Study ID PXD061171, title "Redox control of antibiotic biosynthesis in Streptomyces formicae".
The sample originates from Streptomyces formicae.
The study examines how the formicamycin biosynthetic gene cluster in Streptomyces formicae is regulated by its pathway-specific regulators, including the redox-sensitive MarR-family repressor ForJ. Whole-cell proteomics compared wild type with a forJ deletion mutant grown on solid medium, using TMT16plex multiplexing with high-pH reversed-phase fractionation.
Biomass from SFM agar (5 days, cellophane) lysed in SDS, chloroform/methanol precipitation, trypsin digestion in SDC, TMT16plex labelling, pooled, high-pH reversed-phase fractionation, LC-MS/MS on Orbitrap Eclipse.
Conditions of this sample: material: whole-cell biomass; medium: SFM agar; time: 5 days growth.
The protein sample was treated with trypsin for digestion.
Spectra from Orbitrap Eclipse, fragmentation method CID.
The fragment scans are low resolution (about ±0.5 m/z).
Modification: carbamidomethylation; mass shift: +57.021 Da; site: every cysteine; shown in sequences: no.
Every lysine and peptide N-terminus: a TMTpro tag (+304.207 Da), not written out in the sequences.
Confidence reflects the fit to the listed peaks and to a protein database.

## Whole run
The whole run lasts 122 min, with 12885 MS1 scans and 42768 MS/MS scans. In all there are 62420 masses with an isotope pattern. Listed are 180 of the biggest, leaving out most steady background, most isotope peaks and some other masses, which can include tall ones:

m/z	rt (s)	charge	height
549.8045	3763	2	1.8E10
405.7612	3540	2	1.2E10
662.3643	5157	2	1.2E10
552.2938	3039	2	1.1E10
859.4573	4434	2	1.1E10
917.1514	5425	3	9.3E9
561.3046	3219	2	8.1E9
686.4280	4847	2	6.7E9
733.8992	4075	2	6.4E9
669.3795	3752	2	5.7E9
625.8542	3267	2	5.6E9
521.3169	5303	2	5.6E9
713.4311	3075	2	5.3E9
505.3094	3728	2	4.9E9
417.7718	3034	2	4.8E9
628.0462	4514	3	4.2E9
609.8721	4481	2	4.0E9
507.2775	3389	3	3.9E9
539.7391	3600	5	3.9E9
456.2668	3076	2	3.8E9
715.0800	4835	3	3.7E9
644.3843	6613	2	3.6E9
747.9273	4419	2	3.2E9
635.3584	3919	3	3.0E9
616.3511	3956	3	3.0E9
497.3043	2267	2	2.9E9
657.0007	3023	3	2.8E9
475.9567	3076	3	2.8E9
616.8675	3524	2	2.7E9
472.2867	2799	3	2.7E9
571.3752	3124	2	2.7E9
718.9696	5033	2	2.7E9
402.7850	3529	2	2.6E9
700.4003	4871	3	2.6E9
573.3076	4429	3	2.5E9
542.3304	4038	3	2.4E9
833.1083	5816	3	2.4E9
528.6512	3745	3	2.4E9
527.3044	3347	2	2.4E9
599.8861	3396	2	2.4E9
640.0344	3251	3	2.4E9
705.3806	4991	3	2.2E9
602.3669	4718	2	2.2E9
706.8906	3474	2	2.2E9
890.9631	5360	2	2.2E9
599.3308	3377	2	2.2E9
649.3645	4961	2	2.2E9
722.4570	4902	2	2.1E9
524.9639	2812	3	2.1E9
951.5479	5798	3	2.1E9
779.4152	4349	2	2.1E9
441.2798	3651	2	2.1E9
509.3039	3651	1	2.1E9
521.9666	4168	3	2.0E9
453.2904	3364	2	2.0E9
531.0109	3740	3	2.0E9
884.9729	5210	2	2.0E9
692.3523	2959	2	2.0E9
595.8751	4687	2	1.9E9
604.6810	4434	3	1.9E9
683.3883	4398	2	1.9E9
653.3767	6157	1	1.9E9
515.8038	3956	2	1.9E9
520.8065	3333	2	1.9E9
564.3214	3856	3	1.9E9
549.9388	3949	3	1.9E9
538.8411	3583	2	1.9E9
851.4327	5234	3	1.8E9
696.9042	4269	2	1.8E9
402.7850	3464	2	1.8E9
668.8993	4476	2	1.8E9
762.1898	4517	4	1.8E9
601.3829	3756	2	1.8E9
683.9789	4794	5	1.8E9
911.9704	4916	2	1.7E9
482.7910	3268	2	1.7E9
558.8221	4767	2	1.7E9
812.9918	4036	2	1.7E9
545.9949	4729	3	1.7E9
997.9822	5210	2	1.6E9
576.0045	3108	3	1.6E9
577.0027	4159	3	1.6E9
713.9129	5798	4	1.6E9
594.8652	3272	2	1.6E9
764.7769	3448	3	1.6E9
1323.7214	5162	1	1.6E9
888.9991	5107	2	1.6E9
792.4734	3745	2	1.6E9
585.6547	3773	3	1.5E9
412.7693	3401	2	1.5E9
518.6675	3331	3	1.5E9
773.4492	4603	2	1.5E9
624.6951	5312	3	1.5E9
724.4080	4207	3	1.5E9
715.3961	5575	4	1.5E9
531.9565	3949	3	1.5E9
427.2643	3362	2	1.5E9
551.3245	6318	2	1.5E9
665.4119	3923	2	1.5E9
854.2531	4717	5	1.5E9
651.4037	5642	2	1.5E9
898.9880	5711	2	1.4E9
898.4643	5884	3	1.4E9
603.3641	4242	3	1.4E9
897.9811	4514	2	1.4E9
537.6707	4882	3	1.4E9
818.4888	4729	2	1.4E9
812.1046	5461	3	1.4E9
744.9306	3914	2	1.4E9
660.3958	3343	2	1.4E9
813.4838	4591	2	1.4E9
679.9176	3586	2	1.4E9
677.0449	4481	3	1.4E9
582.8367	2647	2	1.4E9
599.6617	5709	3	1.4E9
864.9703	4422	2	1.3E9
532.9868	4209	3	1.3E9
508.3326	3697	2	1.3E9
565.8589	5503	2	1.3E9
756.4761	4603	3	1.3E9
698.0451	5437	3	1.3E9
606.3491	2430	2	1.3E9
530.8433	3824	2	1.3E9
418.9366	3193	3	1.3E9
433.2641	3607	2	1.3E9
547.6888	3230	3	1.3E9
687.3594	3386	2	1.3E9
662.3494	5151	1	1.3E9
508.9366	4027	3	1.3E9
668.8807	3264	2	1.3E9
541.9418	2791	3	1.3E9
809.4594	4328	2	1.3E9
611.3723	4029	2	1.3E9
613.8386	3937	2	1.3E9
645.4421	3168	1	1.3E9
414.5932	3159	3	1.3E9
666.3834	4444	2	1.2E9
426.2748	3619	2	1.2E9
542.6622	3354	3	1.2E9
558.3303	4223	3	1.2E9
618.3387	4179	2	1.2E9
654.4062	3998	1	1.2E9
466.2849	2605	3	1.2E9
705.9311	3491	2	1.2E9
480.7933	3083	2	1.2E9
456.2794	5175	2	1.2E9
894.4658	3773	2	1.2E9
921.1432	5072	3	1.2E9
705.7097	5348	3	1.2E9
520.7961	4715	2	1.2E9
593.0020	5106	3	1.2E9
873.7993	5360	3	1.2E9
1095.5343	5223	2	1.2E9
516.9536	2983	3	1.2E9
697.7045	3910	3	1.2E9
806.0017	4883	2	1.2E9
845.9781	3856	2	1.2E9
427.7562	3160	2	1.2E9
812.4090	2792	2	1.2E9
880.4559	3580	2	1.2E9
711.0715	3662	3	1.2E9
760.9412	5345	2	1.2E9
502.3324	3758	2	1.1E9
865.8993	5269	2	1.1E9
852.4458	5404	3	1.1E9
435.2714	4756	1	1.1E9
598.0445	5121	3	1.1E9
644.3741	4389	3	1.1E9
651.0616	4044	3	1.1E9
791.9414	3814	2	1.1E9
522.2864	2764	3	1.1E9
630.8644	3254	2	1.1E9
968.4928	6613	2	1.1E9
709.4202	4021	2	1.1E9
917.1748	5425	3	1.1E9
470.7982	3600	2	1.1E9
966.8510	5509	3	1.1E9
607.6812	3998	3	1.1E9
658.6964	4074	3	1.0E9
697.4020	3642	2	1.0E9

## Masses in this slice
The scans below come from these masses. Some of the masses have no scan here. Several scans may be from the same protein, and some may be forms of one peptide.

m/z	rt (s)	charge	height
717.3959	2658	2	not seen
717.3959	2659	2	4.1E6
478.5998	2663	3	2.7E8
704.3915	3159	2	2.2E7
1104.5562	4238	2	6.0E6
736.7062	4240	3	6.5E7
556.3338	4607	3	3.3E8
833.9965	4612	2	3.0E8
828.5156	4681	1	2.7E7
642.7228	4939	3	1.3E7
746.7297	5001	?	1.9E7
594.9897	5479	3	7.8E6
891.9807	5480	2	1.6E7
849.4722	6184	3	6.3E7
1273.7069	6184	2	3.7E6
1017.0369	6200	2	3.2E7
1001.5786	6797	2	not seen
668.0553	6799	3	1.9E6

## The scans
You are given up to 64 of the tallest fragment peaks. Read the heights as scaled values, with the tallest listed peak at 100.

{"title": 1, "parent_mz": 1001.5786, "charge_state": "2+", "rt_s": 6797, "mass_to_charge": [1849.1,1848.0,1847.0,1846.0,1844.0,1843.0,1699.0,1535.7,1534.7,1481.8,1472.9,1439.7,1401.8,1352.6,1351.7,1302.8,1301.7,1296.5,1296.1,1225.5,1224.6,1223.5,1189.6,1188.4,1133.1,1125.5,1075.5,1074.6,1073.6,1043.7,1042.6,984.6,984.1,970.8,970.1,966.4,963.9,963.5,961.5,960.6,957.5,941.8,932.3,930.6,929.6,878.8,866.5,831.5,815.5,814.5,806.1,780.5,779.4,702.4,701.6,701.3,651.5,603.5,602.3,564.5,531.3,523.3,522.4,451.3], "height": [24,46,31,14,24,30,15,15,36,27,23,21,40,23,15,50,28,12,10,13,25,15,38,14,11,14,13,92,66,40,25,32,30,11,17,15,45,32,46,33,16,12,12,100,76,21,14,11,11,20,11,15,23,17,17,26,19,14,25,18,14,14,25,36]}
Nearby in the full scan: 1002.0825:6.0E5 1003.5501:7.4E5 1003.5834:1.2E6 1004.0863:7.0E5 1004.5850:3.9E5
Interpretation: PEAVIDLPLIDLFSR (0.99)
Matched peaks: 929.6 b6; 1073.6 y9; 960.6 y8; 1301.7 y11; 701.3 b4; 602.3 b3; 1042.6 b7; 522.4 y4; 814.5 b5; 651.5 y11(2+); 531.3 b2; 815.5 b5 iso1

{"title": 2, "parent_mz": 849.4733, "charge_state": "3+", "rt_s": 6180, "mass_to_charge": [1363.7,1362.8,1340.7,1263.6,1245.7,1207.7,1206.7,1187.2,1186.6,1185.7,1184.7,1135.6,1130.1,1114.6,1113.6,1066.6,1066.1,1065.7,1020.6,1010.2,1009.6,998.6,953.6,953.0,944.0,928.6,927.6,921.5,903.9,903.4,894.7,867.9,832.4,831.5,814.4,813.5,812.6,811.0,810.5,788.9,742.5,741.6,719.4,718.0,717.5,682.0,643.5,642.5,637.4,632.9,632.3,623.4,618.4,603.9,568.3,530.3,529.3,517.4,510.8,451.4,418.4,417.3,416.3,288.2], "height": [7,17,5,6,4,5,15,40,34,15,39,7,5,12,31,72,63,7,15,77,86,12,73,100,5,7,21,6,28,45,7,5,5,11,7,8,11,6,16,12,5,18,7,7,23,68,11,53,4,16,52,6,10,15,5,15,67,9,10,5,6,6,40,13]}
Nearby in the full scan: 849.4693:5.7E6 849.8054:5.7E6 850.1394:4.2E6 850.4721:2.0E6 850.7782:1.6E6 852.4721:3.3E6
Interpretation: IVTTSDVDAGVADADAVLLQLR (0.99)
Matched peaks: 953.0 b17(2+); 1009.6 b18(2+); 682.0 b11(2+); 529.3 y4; 1066.1 b19(2+); 642.5 y5; 632.3 b10(2+); 903.4 b16(2+); 416.3 y3; 1184.7 y11; 1186.6 b21(2+); 1113.6 y10; 717.5 b12(2+); 927.6 y8; 741.6 y6; 1362.8 b11; 810.5 b14(2+); 1206.7 b9; 530.3 y4 iso1; 1185.7 y11 iso1; 603.9 b9(2+); 1020.6 b7; 288.2 y2; 1114.6 y10 iso1; 998.6 y9; 812.6 y7; 643.5 y5 iso1; 618.4 b3; 510.8 b7(2+); 517.4 b2; 894.7 b16-18(2+); 1135.6 b8; 719.4 b4; 1363.7 b11 iso1; 928.6 y8 iso1; 921.5 b6; 418.4 b1; 417.3 y3 iso1; 1263.6 b10; 867.9 b15(2+); 944.0 b17-18(2+); 1130.1 b20(2+); 1207.7 b9 iso1; 1340.7 y13; 742.5 y6 iso1; 1245.7 b10-18

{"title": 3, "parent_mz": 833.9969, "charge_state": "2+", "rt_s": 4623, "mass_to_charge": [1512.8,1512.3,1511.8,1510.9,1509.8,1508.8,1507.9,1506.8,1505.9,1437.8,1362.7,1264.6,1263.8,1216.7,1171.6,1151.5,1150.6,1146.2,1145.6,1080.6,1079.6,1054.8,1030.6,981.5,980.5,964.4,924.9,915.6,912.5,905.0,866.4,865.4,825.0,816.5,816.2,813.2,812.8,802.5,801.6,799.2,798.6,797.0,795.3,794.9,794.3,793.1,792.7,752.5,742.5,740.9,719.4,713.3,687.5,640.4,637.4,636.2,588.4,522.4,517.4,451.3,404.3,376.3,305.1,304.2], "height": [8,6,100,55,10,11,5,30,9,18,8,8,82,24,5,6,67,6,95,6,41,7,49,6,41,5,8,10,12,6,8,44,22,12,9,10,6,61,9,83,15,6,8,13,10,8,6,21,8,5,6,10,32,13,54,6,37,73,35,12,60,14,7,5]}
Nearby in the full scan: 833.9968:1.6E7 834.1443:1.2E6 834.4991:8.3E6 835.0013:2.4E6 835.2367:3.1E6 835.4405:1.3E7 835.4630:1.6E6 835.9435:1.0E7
Interpretation: VIAVDIDDAK (0.99)
Matched peaks: 1145.6 b8; 1263.8 y9; 522.4 y2; 1150.6 y8; 802.5 b5; 404.3 b1; 637.4 y3; 1030.6 b7; 865.4 y5; 980.5 y6; 1079.6 y7; 588.4 b3; 517.4 b2; 687.5 b4; 1216.7 b9; 825.0 precursor-18(2+); 752.5 y4; 376.3 a1; 451.3 y1; 915.6 b6; 1264.6 y9 iso1; 866.4 y5 iso1; 1151.5 y8 iso1; 1080.6 y7 iso1; 981.5 y6 iso1

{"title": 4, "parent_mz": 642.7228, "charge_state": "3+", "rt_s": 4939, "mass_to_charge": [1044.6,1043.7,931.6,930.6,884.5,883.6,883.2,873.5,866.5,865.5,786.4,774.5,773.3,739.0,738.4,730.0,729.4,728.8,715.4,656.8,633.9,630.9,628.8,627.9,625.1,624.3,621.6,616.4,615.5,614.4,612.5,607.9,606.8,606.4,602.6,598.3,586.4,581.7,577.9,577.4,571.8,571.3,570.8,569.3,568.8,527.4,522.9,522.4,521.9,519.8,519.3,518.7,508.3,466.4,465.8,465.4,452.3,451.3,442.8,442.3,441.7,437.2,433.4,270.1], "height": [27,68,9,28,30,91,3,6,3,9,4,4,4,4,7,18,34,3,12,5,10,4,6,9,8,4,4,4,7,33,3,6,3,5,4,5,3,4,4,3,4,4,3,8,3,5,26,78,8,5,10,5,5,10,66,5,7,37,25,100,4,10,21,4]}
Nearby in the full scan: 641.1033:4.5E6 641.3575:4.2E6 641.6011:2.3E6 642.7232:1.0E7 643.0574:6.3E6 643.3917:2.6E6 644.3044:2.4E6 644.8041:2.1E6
Interpretation: VAIDAVGIPATYK (0.99)
Matched peaks: 442.3 y5(2+); 883.6 y5; 522.4 b8(2+); 1043.7 b8; 465.8 b7(2+); 451.3 y1; 729.4 b12-18(2+); 614.4 y2; 884.5 y5 iso1; 930.6 b7; 1044.6 b8 iso1; 433.4 y1-18 or y5-18(2+); 715.4 y3; 437.2 b6(2+); 931.6 b7 iso1; 865.5 y5-18; 738.4 b12(2+); 615.5 y2 iso1; 452.3 y1 iso1; 873.5 b6; 606.4 b10(2+); 527.4 y7(2+); 774.5 b5; 786.4 y4; 612.5 y9(2+)

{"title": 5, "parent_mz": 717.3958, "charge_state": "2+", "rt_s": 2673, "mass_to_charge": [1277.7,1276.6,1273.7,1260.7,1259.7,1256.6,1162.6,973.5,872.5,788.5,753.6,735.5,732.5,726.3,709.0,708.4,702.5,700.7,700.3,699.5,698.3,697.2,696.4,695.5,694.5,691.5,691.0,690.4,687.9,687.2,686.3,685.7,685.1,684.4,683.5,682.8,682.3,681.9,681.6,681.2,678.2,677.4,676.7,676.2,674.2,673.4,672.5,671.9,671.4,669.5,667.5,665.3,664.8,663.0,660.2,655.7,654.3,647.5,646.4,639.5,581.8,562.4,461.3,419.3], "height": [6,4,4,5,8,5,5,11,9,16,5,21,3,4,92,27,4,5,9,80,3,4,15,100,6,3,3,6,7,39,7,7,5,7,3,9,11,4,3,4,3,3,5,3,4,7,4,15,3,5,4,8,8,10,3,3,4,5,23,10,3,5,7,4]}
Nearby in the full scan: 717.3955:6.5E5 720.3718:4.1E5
Interpretation: RTPEICTPR (0.95)
Matched peaks: 708.4 precursor-18(2+); 646.4 y5; 788.5 b4; 973.5 y8; 872.5 y7; 1259.7 b8; 461.3 b1; 1162.6 b7; 647.5 y5 iso1; 562.4 b2; 1260.7 b8 iso1

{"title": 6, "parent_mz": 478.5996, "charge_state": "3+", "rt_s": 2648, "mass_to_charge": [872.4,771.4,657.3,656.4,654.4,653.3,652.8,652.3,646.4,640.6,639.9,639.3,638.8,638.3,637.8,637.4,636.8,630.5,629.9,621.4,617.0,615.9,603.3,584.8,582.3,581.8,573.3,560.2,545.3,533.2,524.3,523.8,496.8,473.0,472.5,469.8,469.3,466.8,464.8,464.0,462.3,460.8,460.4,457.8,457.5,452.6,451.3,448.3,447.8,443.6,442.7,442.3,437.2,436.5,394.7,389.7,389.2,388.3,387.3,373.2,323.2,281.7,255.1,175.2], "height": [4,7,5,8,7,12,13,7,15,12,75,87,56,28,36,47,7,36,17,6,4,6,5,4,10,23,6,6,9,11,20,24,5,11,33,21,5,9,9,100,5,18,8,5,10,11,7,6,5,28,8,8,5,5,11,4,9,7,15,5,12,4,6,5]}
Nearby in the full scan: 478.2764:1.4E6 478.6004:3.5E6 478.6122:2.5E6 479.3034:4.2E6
Interpretation: RTPEICTPR (0.99)
Matched peaks: 630.5 b8(2+); 472.5 precursor-18(3+); 581.8 b7(2+); 646.4 y5; 394.7 b4(2+); 533.2 y4; 545.3 b2-17; 451.3 b5(2+); 255.1 y2-17; 373.2 y3; 175.2 y1; 872.4 y7

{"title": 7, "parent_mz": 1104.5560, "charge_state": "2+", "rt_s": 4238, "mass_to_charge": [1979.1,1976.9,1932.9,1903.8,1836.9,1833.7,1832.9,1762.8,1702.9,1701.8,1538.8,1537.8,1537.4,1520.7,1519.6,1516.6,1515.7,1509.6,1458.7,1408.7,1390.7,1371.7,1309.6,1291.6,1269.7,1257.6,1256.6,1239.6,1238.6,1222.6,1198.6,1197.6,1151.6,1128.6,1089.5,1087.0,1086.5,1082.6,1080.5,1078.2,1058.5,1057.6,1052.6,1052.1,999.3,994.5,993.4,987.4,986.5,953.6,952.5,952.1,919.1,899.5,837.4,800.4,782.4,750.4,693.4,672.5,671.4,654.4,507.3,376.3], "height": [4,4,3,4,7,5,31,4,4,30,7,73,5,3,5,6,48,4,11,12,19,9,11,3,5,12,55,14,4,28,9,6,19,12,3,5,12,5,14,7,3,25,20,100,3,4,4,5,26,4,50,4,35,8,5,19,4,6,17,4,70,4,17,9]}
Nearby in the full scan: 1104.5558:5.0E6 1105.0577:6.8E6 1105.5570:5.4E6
Interpretation: AMWGSDQAASVEPQGLTR (0.99)
Matched peaks: 1537.8 b12; 671.4 y6; 1256.6 y12; 952.5 b6; 1515.7 y15; 1832.9 y17; 1701.8 y16; 1222.6 b9; 986.5 y9; 1057.6 y10; 1052.6 a7; 800.4 y7; 1390.7 b11-18; 1151.6 b8; 693.4 b3; 507.3 b2; 1080.5 b7; 1239.6 y12-17; 1257.6 y12 iso1; 1128.6 y11; 1408.7 b11; 1309.6 b10; 1458.7 y14; 376.3 b1; 1371.7 y13; 899.5 y8; 1538.8 b12 iso1; 750.4 b4; 1516.6 y15 iso1; 837.4 b5; 1519.6 b12-18; 987.4 y9 iso1; 1833.7 y17 iso1; 1238.6 y12-18; 672.5 y6 iso1; 1509.6 a12; 654.4 y6-17; 782.4 y7-18; 1702.9 y16 iso1; 953.6 b6 iso1; 1762.8 b14; 1932.9 b16; 1291.6 b10-18; 1058.5 y10 iso1

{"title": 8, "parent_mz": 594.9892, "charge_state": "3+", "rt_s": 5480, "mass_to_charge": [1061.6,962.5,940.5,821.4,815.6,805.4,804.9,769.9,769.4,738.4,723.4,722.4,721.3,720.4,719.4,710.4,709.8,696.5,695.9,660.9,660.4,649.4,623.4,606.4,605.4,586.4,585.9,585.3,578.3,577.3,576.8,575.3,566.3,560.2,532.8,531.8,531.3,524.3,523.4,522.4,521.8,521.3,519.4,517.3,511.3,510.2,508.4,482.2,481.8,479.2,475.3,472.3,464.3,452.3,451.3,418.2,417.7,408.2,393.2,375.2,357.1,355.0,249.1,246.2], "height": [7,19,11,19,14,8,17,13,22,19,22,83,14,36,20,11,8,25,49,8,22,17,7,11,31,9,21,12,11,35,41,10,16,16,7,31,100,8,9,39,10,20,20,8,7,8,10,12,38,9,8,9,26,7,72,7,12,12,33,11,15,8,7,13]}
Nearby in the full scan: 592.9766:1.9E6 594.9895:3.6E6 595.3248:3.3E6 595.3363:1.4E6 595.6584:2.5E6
Interpretation: TISLDQVEEAFAR (0.99)
Matched peaks: 531.3 b7(2+); 722.4 y6; 695.9 b10(2+); 522.4 b7-18(2+); 481.8 b6(2+); 393.2 y3; 464.3 y4; 723.4 y6 iso1; 660.4 b9(2+); 769.4 b11(2+); 519.4 b2; 719.4 b4; 962.5 b6; 821.4 y7; 804.9 b12(2+); 246.2 y2; 375.2 y3-18; 475.3 y8(2+); 1061.6 b7

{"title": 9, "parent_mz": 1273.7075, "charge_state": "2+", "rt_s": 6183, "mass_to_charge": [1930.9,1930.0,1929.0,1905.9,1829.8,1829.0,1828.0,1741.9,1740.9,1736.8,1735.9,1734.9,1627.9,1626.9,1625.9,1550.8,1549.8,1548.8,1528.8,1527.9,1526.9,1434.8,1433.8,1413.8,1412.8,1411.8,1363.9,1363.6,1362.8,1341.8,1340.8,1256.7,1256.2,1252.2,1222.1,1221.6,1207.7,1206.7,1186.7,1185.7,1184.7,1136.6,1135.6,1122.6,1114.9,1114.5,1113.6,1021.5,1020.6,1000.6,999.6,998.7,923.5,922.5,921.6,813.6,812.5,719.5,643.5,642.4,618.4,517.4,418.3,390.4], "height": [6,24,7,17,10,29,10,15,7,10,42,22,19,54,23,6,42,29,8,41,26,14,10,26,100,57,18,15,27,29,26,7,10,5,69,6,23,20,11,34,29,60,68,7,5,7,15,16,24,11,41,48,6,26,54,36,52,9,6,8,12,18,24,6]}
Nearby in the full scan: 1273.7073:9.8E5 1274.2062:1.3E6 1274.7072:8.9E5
Same neutral mass as scan 2, in a different charge state and at about the same time. The peaks in common include that scan's b9, b11, y5, y7, y9, y10, y11 and y13.
Interpretation: IVTTSDVDAGVADADAVLLQLR (0.99)
Matched peaks: 1135.6 b8; 1136.6 b8 iso1; 1411.8 y14; 921.6 b6; 812.5 y7; 998.7 y9; 1548.8 b13; 1184.7 y11; 1362.8 b11; 1340.8 y13; 922.5 b6 iso1; 1526.9 y15; 418.3 b1; 1020.6 b7; 1625.9 y16; 1734.9 b15; 1206.7 b9; 517.4 b2; 1021.5 b7 iso1; 1113.6 y10; 618.4 b3; 1433.8 b12; 1828.0 y18; 719.5 b4; 642.4 y5; 1740.9 y17; 1114.5 y10 iso1; 1929.0 y19; 390.4 a1

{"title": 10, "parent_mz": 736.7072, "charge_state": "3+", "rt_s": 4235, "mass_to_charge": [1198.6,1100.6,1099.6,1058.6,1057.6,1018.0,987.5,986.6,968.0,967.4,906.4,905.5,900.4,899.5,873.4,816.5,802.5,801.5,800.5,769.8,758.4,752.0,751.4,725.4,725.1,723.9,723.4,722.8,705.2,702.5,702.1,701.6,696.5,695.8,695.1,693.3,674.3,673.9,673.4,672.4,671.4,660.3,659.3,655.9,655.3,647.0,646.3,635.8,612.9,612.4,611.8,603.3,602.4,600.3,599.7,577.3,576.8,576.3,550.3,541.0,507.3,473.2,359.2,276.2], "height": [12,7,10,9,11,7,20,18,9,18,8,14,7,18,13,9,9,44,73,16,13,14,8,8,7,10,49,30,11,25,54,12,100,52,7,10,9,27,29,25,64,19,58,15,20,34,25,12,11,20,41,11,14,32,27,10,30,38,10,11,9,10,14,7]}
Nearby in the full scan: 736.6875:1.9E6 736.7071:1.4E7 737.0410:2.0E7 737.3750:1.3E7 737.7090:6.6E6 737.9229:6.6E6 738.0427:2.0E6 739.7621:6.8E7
The same neutral mass as scan 7, in a different charge state and at about the same time. The peaks in common include that scan's b2, b3, y6, y7, y8, y9 and y10.
Interpretation: AMWGSDQAASVEPQGLTR (0.90)
Matched peaks: 800.5 y7; 671.4 y6; 695.8 b11-18(2+); 801.5 y7 iso1; 611.8 b9(2+); 646.3 b10-18(2+); 672.4 y6 iso1; 655.3 b10(2+); 986.6 y9; 899.5 y8; 967.4 b16(2+); 769.8 b12(2+); 758.4 y15(2+); 705.2 b11(2+); 1057.6 y10; 693.3 b3; 507.3 b2; 900.4 y8 iso1; 276.2 y2

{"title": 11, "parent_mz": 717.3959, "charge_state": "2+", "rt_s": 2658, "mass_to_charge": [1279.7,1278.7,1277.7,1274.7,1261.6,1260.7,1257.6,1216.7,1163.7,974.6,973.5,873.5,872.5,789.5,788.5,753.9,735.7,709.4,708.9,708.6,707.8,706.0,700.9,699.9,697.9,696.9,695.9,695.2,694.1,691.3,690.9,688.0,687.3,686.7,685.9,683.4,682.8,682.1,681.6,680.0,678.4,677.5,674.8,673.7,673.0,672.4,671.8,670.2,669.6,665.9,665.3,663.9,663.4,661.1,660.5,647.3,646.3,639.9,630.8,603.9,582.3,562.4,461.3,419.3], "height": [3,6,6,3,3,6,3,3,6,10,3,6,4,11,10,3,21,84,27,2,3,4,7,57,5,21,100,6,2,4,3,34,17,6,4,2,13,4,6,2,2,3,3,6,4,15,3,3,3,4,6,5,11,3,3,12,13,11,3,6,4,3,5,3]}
Same precursor as scan 5 and at about the same time. Recurring here: that scan's b1, b2, b4, y5, y7 and y8.
Interpretation: RTPEICTPR (0.90)
Matched peaks: 646.3 y5; 788.5 b4; 461.3 b1; 872.5 y7; 973.5 y8; 562.4 b2

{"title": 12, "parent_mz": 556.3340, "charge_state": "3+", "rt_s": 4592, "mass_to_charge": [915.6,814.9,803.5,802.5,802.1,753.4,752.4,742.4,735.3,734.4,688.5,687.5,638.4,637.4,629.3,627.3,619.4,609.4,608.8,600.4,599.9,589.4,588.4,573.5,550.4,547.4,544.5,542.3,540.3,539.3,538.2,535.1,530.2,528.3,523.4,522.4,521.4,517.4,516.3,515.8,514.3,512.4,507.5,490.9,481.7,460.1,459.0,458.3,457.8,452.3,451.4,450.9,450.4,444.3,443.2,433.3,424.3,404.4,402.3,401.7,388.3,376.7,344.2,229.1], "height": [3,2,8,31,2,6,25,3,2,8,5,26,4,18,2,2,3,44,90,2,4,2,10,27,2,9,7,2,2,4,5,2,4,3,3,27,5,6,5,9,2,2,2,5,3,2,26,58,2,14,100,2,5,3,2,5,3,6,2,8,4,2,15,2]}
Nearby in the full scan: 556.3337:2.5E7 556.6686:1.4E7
The same neutral mass as scan 3, at another charge. Shared peaks include that scan's b3, b4, b5, b6, y1, y2, y3 and y4.
Interpretation: VIAVDIDDAK (0.99)
Matched peaks: 451.4 y1; 608.8 b9(2+); 458.3 b6(2+); 802.5 b5; 573.5 b8(2+); 522.4 y2; 687.5 b4; 752.4 y4; 637.4 y3; 452.3 y1 iso1; 588.4 b3; 515.8 b7(2+); 803.5 b5 iso1; 401.7 b5(2+); 734.4 y4-18; 753.4 y4 iso1; 517.4 b2; 404.4 b1; 688.5 b4 iso1; 490.9 y6(2+); 599.9 b9-18(2+); 638.4 y3 iso1; 523.4 y2 iso1; 619.4 y3-18; 915.6 b6; 735.3 y4-18 iso1; 589.4 b3 iso1

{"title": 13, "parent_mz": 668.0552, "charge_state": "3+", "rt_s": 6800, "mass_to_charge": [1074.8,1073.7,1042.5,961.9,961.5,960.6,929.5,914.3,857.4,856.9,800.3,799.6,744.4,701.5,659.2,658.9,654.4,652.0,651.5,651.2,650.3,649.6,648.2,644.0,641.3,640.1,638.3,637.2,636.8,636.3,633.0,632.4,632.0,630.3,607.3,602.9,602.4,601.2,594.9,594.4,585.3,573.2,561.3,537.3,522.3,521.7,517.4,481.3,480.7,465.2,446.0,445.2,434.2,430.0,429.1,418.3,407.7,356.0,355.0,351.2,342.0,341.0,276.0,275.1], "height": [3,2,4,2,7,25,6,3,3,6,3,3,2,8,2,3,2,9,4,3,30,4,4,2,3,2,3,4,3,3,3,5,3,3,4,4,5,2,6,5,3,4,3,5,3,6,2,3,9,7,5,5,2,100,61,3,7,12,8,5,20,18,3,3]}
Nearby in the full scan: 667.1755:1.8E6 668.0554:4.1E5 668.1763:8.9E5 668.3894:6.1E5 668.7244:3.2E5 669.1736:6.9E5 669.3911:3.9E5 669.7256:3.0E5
Same neutral mass as scan 1, in a different charge state and at about the same time. The peaks in common include that scan's b3, b4, b6, b7, y4, y8 and y9.
Interpretation: PEAVIDLPLIDLFSR (0.90)
Matched peaks: 960.6 y8; 480.7 y8(2+); 701.5 b4; 961.5 y8 iso1; 594.9 y10(2+); 929.5 b6; 537.3 y9(2+); 602.4 b3; 1042.5 b7; 637.2 y5; 522.3 y4; 1073.7 y9

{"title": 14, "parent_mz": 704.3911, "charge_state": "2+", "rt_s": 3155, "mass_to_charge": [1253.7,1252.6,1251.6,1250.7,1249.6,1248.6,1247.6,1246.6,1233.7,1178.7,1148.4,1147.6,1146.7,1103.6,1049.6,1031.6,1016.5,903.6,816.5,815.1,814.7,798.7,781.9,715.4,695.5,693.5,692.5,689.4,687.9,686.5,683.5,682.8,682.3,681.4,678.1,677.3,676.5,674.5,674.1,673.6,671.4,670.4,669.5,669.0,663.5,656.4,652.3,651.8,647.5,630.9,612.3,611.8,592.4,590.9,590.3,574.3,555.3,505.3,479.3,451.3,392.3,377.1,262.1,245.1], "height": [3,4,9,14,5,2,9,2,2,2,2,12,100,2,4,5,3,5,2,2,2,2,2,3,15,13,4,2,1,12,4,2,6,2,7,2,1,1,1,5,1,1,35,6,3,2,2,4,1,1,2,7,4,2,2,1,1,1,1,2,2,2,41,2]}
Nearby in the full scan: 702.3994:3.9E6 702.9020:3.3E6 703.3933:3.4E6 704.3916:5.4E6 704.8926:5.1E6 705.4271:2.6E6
Interpretation: SSITPIGAN[Deamidated]SR (0.99)
Matched peaks: 1146.7 b9; 262.1 y2; 695.5 precursor-18(2+); 693.5 b4; 1147.6 b9 iso1; 1031.6 b8; 903.6 b6; 592.4 b3; 1016.5 y10; 715.4 y7; 377.1 y3; 816.5 y8; 392.3 b1; 1233.7 b10

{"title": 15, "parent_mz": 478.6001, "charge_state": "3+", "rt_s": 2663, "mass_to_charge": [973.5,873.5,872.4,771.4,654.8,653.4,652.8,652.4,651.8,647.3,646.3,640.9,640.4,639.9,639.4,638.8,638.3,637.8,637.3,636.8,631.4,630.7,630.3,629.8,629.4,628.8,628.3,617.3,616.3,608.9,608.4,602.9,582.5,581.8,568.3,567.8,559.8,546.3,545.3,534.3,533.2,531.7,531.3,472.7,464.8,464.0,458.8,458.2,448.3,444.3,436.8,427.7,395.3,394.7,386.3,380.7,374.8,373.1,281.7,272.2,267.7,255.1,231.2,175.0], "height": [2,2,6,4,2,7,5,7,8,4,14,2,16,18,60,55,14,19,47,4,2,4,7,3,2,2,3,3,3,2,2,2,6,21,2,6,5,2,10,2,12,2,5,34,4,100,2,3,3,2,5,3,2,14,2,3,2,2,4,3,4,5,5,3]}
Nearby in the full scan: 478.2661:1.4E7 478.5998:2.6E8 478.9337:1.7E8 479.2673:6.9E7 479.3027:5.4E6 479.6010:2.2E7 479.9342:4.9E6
The same neutral mass as scan 11, in a different charge state and at about the same time. Recurring here: that scan's y5, y7 and y8.
Interpretation: RTPEICTPR (0.99)
Matched peaks: 472.7 precursor-18(3+); 581.8 b7(2+); 394.7 b4(2+); 646.3 y5; 533.2 y4; 545.3 b2-17; 630.3 b8(2+); 872.4 y7; 436.8 y7(2+); 531.3 b6(2+); 647.3 y5 iso1; 272.2 y2; 175.0 y1; 873.5 y7 iso1; 973.5 y8; 373.1 y3; 546.3 b2-17 iso1

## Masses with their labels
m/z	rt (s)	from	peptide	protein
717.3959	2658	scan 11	RTPEICTPR	N-acetylneuraminate synthase (A0A291QES1)
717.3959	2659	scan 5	RTPEICTPR	N-acetylneuraminate synthase (A0A291QES1)
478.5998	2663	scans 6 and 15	RTPEICTPR	N-acetylneuraminate synthase (A0A291QES1)
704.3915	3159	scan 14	SSITPIGAN[Deamidated]SR	N-acetylneuraminate synthase (A0A291QES1)
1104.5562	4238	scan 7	AMWGSDQAASVEPQGLTR	N-acetylneuraminate synthase (A0A291QES1)
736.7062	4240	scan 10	AMWGSDQAASVEPQGLTR	N-acetylneuraminate synthase (A0A291QES1)
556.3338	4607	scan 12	VIAVDIDDAK	Formaldehyde dehydrogenase MscR, NAD/mycothiol-dependent / S-nitrosomycothiol reductase MscR (A0A291Q3T2)
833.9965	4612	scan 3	VIAVDIDDAK	Formaldehyde dehydrogenase MscR, NAD/mycothiol-dependent / S-nitrosomycothiol reductase MscR (A0A291Q3T2)
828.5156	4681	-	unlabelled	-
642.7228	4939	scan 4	VAIDAVGIPATYK	Formaldehyde dehydrogenase MscR, NAD/mycothiol-dependent / S-nitrosomycothiol reductase MscR (A0A291Q3T2)
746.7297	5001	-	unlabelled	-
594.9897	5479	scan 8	TISLDQVEEAFAR	Formaldehyde dehydrogenase MscR, NAD/mycothiol-dependent / S-nitrosomycothiol reductase MscR (A0A291Q3T2)
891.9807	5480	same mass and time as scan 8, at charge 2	TISLDQVEEAFAR	Formaldehyde dehydrogenase MscR, NAD/mycothiol-dependent / S-nitrosomycothiol reductase MscR (A0A291Q3T2)
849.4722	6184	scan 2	IVTTSDVDAGVADADAVLLQLR	6-phospho-beta-glucosidase (A0A291Q7X4)
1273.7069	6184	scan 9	IVTTSDVDAGVADADAVLLQLR	6-phospho-beta-glucosidase (A0A291Q7X4)
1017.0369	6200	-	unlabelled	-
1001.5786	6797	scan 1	PEAVIDLPLIDLFSR	Formaldehyde dehydrogenase MscR, NAD/mycothiol-dependent / S-nitrosomycothiol reductase MscR (A0A291Q3T2)
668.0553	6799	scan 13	PEAVIDLPLIDLFSR	Formaldehyde dehydrogenase MscR, NAD/mycothiol-dependent / S-nitrosomycothiol reductase MscR (A0A291Q3T2)

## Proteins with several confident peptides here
- Scans 1, 3, 4, 8, 12 and 13: 4 peptides of Formaldehyde dehydrogenase MscR, NAD/mycothiol-dependent / S-nitrosomycothiol reductase MscR (KY5_1139, A0A291Q3T2). These scans cover residues 207-216, 251-263, 283-297 and 336-348 of its 361 residues.
- Scans 5, 6, 7, 10, 11, 14 and 15: 3 peptides of N-acetylneuraminate synthase (KY5_4998, A0A291QES1). These scans cover residues 2-12, 64-72 and 249-266 of its 316 residues.